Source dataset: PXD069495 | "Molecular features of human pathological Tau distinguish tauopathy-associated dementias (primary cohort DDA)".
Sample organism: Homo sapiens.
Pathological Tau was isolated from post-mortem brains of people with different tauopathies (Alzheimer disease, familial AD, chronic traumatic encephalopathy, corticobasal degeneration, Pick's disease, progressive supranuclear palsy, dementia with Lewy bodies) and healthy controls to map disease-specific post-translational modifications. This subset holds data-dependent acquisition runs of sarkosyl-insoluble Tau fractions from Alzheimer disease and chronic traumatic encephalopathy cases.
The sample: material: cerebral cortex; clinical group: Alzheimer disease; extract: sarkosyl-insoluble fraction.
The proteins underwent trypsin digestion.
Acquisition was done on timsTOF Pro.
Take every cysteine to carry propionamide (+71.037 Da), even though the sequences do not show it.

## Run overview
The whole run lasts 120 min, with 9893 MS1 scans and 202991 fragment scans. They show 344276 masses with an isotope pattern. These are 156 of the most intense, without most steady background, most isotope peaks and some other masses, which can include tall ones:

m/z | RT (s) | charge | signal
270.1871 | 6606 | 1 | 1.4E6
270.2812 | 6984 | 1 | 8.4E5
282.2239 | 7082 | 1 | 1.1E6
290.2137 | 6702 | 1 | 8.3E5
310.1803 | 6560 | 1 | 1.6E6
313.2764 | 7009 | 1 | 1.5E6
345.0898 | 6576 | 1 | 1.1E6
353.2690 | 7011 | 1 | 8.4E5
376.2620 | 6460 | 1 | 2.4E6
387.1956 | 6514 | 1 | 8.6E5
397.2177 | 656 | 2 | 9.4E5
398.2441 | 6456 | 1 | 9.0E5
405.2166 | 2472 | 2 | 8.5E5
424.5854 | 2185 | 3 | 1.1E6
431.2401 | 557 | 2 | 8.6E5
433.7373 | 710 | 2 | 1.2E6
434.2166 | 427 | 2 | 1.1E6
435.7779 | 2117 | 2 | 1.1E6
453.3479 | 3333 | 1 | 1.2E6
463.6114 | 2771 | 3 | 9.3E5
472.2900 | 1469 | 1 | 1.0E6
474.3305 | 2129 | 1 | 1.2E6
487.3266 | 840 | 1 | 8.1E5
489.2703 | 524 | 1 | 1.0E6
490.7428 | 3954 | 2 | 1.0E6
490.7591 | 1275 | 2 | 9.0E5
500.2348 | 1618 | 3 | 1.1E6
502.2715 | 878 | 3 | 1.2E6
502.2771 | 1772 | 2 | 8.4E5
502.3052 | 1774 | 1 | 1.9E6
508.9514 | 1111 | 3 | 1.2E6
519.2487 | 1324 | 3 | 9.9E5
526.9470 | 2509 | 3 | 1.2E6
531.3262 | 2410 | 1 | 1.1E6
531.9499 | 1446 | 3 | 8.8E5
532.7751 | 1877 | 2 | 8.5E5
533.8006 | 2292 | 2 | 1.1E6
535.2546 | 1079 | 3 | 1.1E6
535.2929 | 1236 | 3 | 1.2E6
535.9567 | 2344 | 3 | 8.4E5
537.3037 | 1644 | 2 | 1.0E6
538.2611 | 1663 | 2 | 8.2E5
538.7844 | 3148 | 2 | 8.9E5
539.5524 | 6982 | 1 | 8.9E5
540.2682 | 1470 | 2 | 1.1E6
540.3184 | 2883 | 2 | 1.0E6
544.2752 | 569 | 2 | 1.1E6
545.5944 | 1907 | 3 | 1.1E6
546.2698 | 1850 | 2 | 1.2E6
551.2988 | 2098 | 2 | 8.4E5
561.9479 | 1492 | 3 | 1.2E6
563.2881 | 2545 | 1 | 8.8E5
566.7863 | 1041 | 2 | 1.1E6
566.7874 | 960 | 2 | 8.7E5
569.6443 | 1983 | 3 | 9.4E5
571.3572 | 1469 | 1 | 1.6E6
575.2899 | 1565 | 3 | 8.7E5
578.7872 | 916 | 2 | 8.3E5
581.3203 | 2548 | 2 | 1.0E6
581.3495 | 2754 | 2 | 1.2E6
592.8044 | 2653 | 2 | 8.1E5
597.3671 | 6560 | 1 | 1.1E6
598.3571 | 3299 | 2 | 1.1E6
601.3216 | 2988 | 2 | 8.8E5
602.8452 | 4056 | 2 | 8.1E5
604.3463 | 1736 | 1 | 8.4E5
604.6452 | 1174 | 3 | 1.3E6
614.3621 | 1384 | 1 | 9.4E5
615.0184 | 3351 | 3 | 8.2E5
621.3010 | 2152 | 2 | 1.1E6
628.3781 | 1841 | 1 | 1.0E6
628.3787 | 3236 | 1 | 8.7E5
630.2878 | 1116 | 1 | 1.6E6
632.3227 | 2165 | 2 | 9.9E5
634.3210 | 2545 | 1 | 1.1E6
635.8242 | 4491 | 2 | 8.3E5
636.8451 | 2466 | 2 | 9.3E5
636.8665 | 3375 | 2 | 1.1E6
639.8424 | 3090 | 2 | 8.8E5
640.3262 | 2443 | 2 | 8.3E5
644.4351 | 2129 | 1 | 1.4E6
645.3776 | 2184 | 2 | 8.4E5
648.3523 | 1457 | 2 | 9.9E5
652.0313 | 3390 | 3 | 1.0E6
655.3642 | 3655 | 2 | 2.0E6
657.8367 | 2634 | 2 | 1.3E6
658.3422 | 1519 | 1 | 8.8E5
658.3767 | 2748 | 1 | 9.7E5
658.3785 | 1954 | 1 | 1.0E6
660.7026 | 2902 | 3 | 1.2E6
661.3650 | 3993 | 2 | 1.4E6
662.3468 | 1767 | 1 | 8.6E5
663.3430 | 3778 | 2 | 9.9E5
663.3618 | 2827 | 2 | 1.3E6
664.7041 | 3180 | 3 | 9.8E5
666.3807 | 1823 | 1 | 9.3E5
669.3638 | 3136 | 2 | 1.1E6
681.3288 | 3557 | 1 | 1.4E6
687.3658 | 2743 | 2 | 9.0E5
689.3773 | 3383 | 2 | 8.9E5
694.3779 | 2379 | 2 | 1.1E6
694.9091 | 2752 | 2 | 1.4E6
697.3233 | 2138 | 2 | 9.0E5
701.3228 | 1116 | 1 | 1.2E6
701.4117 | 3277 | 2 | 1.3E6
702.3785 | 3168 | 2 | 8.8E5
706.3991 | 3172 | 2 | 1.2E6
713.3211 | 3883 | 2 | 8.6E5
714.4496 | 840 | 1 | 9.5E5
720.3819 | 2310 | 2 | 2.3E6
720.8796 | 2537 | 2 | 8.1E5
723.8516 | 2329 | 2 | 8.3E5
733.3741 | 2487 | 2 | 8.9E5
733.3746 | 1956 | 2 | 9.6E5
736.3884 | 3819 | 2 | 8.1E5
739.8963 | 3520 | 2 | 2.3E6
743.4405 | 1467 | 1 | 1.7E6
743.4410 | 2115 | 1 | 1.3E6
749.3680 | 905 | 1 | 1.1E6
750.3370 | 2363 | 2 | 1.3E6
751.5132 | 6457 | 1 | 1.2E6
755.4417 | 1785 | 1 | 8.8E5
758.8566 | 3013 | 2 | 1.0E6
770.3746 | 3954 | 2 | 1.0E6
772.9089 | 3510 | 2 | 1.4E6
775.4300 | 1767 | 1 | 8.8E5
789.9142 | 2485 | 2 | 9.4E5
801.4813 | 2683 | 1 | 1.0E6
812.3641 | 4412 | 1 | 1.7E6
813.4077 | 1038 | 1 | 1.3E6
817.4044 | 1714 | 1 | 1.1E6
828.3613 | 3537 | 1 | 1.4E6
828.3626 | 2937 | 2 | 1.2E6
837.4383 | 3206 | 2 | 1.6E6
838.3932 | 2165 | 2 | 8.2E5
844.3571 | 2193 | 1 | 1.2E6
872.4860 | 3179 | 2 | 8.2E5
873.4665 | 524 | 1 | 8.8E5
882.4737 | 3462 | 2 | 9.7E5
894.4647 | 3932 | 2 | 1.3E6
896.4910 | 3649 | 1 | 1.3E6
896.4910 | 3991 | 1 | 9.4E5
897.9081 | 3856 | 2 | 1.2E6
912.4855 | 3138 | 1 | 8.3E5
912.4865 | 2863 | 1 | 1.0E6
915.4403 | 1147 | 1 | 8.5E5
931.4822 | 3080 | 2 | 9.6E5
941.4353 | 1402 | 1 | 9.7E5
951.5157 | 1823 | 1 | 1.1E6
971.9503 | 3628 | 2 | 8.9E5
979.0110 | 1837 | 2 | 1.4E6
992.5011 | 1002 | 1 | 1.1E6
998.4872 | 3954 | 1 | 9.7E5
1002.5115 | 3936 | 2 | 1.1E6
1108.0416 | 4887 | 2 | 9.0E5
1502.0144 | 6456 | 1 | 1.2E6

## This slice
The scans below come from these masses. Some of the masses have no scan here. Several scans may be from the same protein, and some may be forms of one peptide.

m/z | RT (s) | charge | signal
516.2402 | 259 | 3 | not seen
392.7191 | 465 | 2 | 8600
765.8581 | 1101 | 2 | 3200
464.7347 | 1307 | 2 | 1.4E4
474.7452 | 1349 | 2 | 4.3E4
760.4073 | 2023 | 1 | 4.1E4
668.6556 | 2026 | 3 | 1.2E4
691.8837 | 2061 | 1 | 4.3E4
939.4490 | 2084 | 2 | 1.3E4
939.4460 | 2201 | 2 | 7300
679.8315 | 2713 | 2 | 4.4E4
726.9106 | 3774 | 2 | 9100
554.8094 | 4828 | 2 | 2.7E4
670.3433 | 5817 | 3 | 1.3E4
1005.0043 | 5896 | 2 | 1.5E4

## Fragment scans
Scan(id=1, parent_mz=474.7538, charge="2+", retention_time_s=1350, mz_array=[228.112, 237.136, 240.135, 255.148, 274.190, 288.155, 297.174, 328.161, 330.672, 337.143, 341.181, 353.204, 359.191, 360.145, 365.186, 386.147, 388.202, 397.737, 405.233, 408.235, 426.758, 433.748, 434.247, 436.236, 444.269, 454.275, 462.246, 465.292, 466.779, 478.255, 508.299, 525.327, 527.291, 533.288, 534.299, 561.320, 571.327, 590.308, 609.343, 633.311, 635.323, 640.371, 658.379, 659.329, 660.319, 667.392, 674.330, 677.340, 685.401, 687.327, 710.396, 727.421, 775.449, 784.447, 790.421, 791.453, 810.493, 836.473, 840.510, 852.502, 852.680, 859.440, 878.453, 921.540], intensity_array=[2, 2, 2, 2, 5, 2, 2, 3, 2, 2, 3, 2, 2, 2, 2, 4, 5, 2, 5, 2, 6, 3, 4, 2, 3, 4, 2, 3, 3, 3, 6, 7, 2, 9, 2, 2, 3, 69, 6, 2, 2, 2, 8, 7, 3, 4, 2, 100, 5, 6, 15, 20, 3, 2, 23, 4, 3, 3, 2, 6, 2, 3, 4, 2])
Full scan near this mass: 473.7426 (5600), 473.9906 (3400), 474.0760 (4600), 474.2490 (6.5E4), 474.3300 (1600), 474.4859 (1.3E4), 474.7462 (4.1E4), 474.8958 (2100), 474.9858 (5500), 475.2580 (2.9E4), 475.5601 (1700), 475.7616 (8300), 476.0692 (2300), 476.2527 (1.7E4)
Candidate: ASLSGGAMVR
Confidence in the match: 0.99
Annotated peaks:
274.190 → y2
288.155 → int SLS
341.181 → b4-H2O
359.191 → b4
388.202 → y3-NH3
405.233 → y3
533.288 → y5
590.308 → y6
659.329 → y7-H2O
660.319 → y7-NH3
677.340 → y7
790.421 → y8
859.440 → y9-H2O

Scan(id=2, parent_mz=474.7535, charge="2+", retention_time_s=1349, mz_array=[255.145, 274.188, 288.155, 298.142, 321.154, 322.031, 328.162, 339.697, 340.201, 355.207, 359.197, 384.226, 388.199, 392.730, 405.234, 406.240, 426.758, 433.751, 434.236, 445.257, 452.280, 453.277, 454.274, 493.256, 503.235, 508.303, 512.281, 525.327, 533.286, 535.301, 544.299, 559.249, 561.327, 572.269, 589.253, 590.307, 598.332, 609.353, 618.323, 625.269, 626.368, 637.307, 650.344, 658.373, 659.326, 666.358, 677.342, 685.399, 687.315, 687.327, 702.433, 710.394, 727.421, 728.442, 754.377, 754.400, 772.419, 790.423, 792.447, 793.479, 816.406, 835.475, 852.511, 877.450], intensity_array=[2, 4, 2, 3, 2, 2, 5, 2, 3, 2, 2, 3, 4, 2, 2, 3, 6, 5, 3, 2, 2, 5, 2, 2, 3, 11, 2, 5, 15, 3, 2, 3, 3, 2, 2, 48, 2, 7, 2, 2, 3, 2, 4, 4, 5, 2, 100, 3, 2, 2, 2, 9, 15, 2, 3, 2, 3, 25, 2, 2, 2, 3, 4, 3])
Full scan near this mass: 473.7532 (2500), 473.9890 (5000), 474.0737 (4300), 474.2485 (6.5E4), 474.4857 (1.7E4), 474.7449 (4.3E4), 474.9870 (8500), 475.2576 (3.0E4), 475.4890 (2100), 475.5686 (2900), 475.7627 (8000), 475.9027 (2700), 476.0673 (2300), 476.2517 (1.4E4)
Same precursor as scan 1 and at about the same time. Shared peaks include scan 1's b4, y2, y3, y5, y6, y7 and y8.
Candidate: ASLSGGAMVR
Confidence in the match: 0.99
Annotated peaks:
274.188 → y2
288.155 → int SLS
359.197 → b4
388.199 → y3-NH3
405.234 → y3
533.286 → y5
590.307 → y6
659.326 → y7-H2O
677.342 → y7
772.419 → y8-H2O
790.423 → y8
877.450 → y9

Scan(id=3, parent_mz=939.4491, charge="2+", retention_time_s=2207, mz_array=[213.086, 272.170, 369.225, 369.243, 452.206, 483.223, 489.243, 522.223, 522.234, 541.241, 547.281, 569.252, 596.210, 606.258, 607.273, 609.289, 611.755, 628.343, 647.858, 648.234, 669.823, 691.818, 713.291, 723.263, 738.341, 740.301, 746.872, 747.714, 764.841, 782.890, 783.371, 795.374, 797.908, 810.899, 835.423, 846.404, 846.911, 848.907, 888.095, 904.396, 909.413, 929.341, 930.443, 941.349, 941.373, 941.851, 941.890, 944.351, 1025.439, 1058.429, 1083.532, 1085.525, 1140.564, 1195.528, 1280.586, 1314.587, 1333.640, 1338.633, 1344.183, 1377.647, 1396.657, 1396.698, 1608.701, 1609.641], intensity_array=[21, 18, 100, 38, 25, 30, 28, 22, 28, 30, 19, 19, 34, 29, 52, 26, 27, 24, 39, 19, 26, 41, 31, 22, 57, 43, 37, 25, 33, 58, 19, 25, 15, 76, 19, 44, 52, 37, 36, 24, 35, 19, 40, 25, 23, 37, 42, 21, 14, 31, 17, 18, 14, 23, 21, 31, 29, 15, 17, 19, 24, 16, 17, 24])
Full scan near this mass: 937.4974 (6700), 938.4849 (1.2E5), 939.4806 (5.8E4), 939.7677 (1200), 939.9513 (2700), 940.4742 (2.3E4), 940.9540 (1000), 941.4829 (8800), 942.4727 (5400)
Candidate: GEAGPAGPTGPAGECSVPPR
Confidence in the match: 0.90
Annotated peaks:
272.170 → y2
369.225 → y3
483.223 → b6
522.234 → b7-H2O
669.823 → y13²⁺
738.341 → b9
795.374 → b10
810.899 → y17²⁺
846.404 → y18²⁺
846.911 → y18²⁺ 13C
930.443 → p-H2O²⁺
1083.532 → y10
1140.564 → y11
1338.633 → y13
1377.647 → y14-H2O

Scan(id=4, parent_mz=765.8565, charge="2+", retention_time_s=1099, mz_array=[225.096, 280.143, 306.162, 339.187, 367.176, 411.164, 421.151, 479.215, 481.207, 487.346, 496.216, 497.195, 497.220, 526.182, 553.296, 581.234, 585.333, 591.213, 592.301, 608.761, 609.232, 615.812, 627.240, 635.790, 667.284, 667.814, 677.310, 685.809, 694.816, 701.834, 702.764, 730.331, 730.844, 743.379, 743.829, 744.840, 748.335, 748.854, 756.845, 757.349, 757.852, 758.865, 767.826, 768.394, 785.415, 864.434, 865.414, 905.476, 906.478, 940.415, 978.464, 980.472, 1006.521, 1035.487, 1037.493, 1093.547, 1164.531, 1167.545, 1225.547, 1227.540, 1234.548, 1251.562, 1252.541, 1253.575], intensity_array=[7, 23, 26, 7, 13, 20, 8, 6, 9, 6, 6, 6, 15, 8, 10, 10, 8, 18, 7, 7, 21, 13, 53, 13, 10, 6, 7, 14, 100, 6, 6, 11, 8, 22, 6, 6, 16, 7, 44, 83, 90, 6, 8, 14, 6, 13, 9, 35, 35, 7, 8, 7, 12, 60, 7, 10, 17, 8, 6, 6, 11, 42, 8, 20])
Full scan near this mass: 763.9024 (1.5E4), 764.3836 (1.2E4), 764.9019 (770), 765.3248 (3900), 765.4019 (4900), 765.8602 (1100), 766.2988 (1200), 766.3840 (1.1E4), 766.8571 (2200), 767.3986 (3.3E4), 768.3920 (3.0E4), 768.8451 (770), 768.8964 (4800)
Candidate: AAHSEGNTTAGLDMR
Confidence in the match: 0.99
Annotated peaks:
280.143 → b3
306.162 → y2
367.176 → b4
411.164 → int HSEG
496.216 → b5
667.284 → b7
685.809 → y13-H2O²⁺
694.816 → y13²⁺
730.331 → y14²⁺
756.845 → p-H2O²⁺
757.349 → p-NH3²⁺
757.852 → p-NH3²⁺ 13C
864.434 → y8
940.415 → b10
978.464 → y9
1035.487 → y10
1164.531 → y11
1225.547 → b13
1234.548 → y12-NH3
1251.562 → y12

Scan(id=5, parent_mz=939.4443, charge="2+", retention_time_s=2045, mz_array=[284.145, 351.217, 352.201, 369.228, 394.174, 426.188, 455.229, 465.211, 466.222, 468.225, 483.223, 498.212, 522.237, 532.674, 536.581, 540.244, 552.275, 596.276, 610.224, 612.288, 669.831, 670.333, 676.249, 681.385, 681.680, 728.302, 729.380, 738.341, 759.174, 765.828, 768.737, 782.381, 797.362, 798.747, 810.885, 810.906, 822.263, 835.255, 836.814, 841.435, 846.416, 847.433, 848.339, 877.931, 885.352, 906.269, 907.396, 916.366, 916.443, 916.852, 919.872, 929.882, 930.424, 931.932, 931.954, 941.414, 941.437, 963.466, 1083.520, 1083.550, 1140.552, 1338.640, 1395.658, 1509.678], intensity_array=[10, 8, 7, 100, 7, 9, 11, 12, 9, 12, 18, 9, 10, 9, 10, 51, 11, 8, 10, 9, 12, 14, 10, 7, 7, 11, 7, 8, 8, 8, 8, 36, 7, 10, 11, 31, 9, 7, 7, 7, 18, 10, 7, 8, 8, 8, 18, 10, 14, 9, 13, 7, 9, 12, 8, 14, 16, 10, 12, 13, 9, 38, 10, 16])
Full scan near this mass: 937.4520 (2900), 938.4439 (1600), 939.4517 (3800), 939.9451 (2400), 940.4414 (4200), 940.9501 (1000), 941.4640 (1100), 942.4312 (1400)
Same precursor as scan 3, but 3 min earlier. Recurring here: that scan's b9, y3, y10, y11, y13, y13²⁺, y17²⁺ and y18²⁺.
Candidate: GEAGPAGPTGPAGECSVPPR
Confidence in the match: 0.99
Annotated peaks:
351.217 → y3-H2O
352.201 → y3-NH3
369.228 → y3
394.174 → b5-H2O
455.229 → a6
465.211 → b6-H2O
483.223 → b6
522.237 → b7-H2O
540.244 → b7
612.288 → y12-H2O²⁺
669.831 → y13²⁺
670.333 → y13²⁺ 13C
729.380 → y6
738.341 → b9
782.381 → y16²⁺
810.885 → y17²⁺
846.416 → y18²⁺
930.424 → p-H2O²⁺
963.466 → b12
1083.520 → y10
1140.552 → y11
1338.640 → y13
1395.658 → y14
1509.678 → b17

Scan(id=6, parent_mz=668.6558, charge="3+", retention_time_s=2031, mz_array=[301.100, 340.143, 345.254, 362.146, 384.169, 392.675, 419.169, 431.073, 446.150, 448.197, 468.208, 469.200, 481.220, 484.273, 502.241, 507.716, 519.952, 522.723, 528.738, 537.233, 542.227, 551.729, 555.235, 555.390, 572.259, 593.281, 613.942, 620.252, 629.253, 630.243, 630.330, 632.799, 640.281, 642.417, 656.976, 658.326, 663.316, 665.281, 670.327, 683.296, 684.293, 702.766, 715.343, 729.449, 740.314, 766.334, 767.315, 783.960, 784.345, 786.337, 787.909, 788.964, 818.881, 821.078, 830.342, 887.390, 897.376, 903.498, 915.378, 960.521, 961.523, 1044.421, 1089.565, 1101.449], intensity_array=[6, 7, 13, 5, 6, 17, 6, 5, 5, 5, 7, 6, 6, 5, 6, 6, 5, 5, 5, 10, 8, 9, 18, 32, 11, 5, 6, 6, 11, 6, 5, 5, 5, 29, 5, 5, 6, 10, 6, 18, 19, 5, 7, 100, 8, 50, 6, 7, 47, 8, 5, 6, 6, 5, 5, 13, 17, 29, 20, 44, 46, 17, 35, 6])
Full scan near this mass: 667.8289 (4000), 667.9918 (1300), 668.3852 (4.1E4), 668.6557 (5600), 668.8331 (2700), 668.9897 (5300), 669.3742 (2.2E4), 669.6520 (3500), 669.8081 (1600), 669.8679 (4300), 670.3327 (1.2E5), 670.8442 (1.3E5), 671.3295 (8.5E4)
Candidate: AMHQSQTMEGCSSPIVVK
Confidence in the match: 0.99
Annotated peaks:
340.143 → b3
345.254 → y3
392.675 → b7²⁺
468.208 → b4
481.220 → int HQSQ
522.723 → b9²⁺
537.233 → b5-H2O
542.227 → b10-H2O²⁺
555.235 → b5
555.390 → y5
629.253 → b11-H2O²⁺
642.417 → y6
665.281 → b6-H2O
683.296 → b6
729.449 → y7
766.334 → b7-H2O
767.315 → b7-NH3
784.345 → b7
830.342 → b15²⁺
887.390 → a8
897.376 → b8-H2O
903.498 → y8
915.378 → b8
960.521 → y9
961.523 → y9 13C
1044.421 → b9
1089.565 → y10
1101.449 → b10

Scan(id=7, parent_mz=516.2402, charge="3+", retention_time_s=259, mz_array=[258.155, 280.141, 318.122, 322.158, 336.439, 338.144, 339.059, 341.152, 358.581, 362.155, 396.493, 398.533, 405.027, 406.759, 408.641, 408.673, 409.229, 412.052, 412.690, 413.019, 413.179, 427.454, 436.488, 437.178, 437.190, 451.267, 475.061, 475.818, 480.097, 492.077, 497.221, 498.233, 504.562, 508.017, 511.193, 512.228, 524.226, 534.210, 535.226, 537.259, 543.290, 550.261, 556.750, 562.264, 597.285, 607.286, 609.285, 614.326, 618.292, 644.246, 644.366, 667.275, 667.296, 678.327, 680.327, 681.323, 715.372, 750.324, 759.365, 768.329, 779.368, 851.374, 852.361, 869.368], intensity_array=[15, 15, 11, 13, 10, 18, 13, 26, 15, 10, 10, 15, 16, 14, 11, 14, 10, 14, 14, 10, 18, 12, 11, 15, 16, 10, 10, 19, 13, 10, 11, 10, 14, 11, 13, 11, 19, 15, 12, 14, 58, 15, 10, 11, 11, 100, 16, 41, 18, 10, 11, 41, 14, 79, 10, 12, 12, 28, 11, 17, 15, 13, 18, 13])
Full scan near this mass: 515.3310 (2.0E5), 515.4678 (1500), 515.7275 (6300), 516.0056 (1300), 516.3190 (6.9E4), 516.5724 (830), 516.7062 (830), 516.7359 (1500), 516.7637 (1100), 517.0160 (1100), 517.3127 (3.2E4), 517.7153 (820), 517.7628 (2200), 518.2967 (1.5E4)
Relative to scan 4, this peptide measures about 16.00 Da heavier. Recurring here: scan 4's b3 and b7. Moved by the same mass: scan 4's y2 to 322.158.
Candidate: AAHSEGNTTAGLDM(+15.99)R
Confidence in the match: 0.99
Annotated peaks:
258.155 → y2-CH4SO
280.141 → b3
322.158 → y2
437.178 → y3
535.226 → b6-H2O
543.290 → y5-CH4SO
550.261 → y4
607.286 → y5
614.326 → y6-CH4SO
667.275 → b7
678.327 → y6
715.372 → y7-CH4SO
750.324 → b8-H2O
768.329 → b8
779.368 → y7
851.374 → b9-H2O
852.361 → b9-NH3
869.368 → b9

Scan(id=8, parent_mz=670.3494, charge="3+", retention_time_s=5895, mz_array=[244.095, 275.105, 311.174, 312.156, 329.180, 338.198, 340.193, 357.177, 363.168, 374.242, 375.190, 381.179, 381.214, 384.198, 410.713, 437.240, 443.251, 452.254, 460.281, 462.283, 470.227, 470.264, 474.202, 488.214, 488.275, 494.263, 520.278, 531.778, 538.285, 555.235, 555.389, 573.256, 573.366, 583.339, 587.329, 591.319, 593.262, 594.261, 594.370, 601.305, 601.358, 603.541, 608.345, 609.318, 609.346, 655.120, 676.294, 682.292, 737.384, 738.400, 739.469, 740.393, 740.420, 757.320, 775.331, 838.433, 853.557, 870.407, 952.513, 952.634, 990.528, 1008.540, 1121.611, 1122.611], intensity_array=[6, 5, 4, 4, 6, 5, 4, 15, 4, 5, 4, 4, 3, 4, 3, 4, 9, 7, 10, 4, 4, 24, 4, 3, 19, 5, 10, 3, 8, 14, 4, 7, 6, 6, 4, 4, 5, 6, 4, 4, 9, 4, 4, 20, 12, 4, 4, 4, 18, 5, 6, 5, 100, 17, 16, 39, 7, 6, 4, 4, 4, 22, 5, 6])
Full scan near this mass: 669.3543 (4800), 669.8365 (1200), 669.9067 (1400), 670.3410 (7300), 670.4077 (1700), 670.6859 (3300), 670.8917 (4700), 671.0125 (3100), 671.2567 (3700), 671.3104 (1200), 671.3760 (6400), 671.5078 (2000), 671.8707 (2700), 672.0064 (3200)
Candidate: EGTIGDMAILGITESFQVK
Confidence in the match: 0.90
Annotated peaks:
329.180 → int GTIG
363.168 → int SFQ
374.242 → y3
410.713 → y7-H2O²⁺
555.235 → b6-H2O
573.256 → b6
591.319 → y5-NH3
608.345 → y5
609.346 → y11-NH3²⁺
737.384 → y6
757.320 → b8-H2O
775.331 → b8
838.433 → y7
870.407 → b9-H2O
990.528 → y9-H2O
1008.540 → y9
1121.611 → y10
1122.611 → y10 13C

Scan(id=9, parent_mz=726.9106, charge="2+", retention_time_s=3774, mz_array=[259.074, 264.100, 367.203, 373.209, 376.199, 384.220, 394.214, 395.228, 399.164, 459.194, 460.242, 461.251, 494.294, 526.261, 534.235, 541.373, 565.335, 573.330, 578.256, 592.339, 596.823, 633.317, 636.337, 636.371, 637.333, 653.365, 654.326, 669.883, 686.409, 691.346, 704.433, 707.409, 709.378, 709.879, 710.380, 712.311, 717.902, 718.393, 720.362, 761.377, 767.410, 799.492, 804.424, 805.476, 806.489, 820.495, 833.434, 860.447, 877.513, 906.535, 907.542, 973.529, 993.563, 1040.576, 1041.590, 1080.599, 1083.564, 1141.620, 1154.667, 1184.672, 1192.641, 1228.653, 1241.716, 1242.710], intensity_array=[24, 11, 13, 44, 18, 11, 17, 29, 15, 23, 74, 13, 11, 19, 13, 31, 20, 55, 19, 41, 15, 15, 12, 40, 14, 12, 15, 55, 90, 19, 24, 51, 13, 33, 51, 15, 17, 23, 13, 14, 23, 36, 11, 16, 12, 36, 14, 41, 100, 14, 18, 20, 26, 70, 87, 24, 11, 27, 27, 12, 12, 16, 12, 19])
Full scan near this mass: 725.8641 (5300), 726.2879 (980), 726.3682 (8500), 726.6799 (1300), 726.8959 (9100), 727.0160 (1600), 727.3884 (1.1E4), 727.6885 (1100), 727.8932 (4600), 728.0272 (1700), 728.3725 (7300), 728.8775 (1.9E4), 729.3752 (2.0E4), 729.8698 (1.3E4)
Candidate: NPSINQILLSPEK
Confidence in the match: 0.99
Annotated peaks:
373.209 → y3
394.214 → b4-H2O
460.242 → y4
526.261 → b5
573.330 → y5
653.365 → int PSINQI
654.326 → b6
669.883 → y12²⁺
686.409 → y6
717.902 → p-H2O²⁺
718.393 → p-NH3²⁺
767.410 → b7
799.492 → y7
993.563 → b9
1041.590 → y9
1080.599 → b10
1154.667 → y10
1241.716 → y11
1242.710 → y11 13C

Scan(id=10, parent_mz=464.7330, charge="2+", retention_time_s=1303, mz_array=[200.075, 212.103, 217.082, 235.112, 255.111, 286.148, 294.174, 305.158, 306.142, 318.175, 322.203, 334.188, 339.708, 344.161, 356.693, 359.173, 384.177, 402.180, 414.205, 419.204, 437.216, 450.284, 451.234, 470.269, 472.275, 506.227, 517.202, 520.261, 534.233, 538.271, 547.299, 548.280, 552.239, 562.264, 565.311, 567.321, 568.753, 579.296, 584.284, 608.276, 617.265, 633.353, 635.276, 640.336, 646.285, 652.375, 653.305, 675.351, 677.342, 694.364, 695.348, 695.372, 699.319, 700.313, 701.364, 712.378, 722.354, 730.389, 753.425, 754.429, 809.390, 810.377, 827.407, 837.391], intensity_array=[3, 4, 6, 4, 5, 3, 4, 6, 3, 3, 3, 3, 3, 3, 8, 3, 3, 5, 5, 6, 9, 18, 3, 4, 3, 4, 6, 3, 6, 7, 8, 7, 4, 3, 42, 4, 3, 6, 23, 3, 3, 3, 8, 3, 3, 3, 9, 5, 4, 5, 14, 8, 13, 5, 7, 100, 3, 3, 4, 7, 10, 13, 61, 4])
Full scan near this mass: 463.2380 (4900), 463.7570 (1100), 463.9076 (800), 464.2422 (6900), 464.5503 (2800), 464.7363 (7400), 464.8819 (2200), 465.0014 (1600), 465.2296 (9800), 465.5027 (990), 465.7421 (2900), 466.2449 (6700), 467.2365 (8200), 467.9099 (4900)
Candidate: TDFDRFK
Confidence in the match: 0.99
Annotated peaks:
217.082 → b2
356.693 → y5²⁺
414.205 → y6²⁺
419.204 → int FDR
450.284 → y3
534.233 → int DFDR
547.299 → y4-H2O
548.280 → y4-NH3
565.311 → y4
617.265 → b5-H2O
635.276 → b5
694.364 → y5-H2O
695.348 → y5-NH3
712.378 → y5
809.390 → y6-H2O
810.377 → y6-NH3
827.407 → y6

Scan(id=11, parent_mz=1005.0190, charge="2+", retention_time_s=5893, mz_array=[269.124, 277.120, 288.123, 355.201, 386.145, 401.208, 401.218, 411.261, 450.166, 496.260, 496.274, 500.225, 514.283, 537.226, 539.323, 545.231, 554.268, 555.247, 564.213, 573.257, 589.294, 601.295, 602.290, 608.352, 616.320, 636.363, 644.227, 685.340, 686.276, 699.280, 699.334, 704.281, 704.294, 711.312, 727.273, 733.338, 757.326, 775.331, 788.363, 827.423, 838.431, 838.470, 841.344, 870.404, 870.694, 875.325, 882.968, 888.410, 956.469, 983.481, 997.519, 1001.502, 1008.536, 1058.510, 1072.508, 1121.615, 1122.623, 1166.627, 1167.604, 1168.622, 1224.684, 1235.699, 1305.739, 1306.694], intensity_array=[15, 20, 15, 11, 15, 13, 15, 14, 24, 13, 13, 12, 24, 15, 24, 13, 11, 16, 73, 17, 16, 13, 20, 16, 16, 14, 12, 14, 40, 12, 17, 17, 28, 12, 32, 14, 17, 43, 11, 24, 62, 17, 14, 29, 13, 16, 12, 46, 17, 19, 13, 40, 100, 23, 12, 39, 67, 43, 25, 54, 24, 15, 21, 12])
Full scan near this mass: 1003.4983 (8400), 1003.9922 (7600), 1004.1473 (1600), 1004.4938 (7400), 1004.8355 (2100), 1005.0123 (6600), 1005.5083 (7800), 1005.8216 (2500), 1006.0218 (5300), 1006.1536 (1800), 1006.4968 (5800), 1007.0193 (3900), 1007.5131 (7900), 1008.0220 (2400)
Same neutral mass as scan 8, in a different charge state and at about the same time. The peaks in common include that scan's b6, b8, y5, y7, y9 and y10.
Candidate: EGTIGDMAILGITESFQVK
Confidence in the match: 0.99
Annotated peaks:
288.123 → b3
401.208 → b4
496.260 → y9-NH3²⁺
555.247 → b6-H2O
573.257 → b6
608.352 → y5
686.276 → b7-H2O
704.294 → b7
757.326 → b8-H2O
775.331 → b8
838.431 → y7
870.404 → b9-H2O
888.410 → b9
983.481 → b10-H2O
1001.502 → b10
1008.536 → y9
1058.510 → b11
1121.615 → y10
1305.739 → y12

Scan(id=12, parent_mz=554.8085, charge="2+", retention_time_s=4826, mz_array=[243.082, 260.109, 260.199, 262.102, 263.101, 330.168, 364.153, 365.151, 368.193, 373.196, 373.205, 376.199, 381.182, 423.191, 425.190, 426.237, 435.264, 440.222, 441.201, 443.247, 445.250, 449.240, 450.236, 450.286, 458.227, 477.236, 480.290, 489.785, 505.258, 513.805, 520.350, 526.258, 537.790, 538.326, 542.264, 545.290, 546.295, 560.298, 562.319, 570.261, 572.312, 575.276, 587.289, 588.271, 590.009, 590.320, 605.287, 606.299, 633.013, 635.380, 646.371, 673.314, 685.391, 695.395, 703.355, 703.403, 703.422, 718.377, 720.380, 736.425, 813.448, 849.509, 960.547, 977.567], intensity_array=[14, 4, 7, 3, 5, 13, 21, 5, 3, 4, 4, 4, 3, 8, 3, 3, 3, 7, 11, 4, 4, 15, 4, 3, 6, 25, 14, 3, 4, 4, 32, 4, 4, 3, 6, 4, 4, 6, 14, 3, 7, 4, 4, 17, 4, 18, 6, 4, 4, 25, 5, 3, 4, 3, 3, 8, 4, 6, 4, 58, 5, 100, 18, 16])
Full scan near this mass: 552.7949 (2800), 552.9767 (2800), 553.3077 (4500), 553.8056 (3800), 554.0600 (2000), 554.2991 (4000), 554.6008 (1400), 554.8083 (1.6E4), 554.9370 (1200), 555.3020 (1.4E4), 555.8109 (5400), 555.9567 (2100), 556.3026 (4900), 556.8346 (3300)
Candidate: MQLTDFILK
Confidence in the match: 0.99
Annotated peaks:
243.082 → b2-NH3
260.109 → b2
260.199 → y2
330.168 → int LTD
364.153 → int TDF
373.196 → b3
458.227 → int QLTD
477.236 → int LTDF
480.290 → y8-H2O²⁺
520.350 → y4
546.295 → p-NH3²⁺
635.380 → y5
736.425 → y6
849.509 → y7
960.547 → y8-NH3
977.567 → y8

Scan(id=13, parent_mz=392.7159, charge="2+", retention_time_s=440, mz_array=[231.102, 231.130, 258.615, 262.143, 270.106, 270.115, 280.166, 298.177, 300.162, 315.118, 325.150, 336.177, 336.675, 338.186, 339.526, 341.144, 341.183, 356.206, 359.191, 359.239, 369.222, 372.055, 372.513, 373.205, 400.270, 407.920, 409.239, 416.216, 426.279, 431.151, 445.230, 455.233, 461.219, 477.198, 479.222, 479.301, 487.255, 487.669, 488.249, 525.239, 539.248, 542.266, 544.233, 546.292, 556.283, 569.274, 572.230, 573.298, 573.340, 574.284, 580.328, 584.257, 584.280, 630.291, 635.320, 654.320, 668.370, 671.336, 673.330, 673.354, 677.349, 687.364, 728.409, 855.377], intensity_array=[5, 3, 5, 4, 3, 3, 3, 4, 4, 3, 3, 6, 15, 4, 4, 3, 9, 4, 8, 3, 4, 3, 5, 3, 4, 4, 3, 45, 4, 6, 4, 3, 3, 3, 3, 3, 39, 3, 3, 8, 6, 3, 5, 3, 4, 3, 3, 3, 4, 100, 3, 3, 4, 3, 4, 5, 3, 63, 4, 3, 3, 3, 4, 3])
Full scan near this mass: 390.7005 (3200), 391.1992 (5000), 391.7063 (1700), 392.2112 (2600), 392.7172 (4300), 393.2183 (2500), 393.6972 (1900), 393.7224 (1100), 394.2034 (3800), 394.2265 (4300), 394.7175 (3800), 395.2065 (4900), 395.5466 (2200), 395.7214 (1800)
Candidate: LPSAGPDK
Confidence in the match: 0.99
Annotated peaks:
262.143 → y2
280.166 → b3-H2O
298.177 → b3
336.177 → y7²⁺
341.183 → y3-H2O
359.191 → y3
416.216 → y4
487.255 → y5
556.283 → y6-H2O
574.284 → y6
654.320 → y7-NH3
671.336 → y7

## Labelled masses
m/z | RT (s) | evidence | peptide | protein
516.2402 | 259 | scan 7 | AAHSEGNTTAGLDM(+15.99)R | CCT2
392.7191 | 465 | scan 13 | LPSAGPDK | ENSA
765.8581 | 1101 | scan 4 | AAHSEGNTTAGLDMR | CCT2
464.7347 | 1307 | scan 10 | TDFDRFK | RPL14
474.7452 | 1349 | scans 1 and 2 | ASLSGGAMVR | C1QTNF5
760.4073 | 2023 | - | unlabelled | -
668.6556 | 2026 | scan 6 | AMHQSQTMEGCSSPIVVK | CELF2
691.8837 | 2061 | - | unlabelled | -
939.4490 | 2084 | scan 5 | GEAGPAGPTGPAGECSVPPR | C1QTNF5
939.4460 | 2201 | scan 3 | GEAGPAGPTGPAGECSVPPR | C1QTNF5
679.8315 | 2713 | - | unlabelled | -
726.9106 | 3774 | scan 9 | NPSINQILLSPEK | PSME4
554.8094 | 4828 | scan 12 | MQLTDFILK | RPL14
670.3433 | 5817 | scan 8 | EGTIGDMAILGITESFQVK | CCT2
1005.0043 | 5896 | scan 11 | EGTIGDMAILGITESFQVK | CCT2

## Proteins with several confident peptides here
- Scans 1, 2, 3 and 5: 2 peptides of Complement C1q tumor necrosis factor-related protein 5 (C1QTNF5, Q9BXJ0). These scans cover residues 84-103 and 189-198 of its 243 residues.
- Scans 4, 7, 8 and 11: 2 peptides of T-complex protein 1 subunit beta (CCT2, P78371). These scans cover residues 467-500 of its 535 residues.
- Scans 10 and 12: 2 peptides of Large ribosomal subunit protein eL14 (RPL14, P50914). These scans cover residues 55-63 and 105-111 of its 215 residues.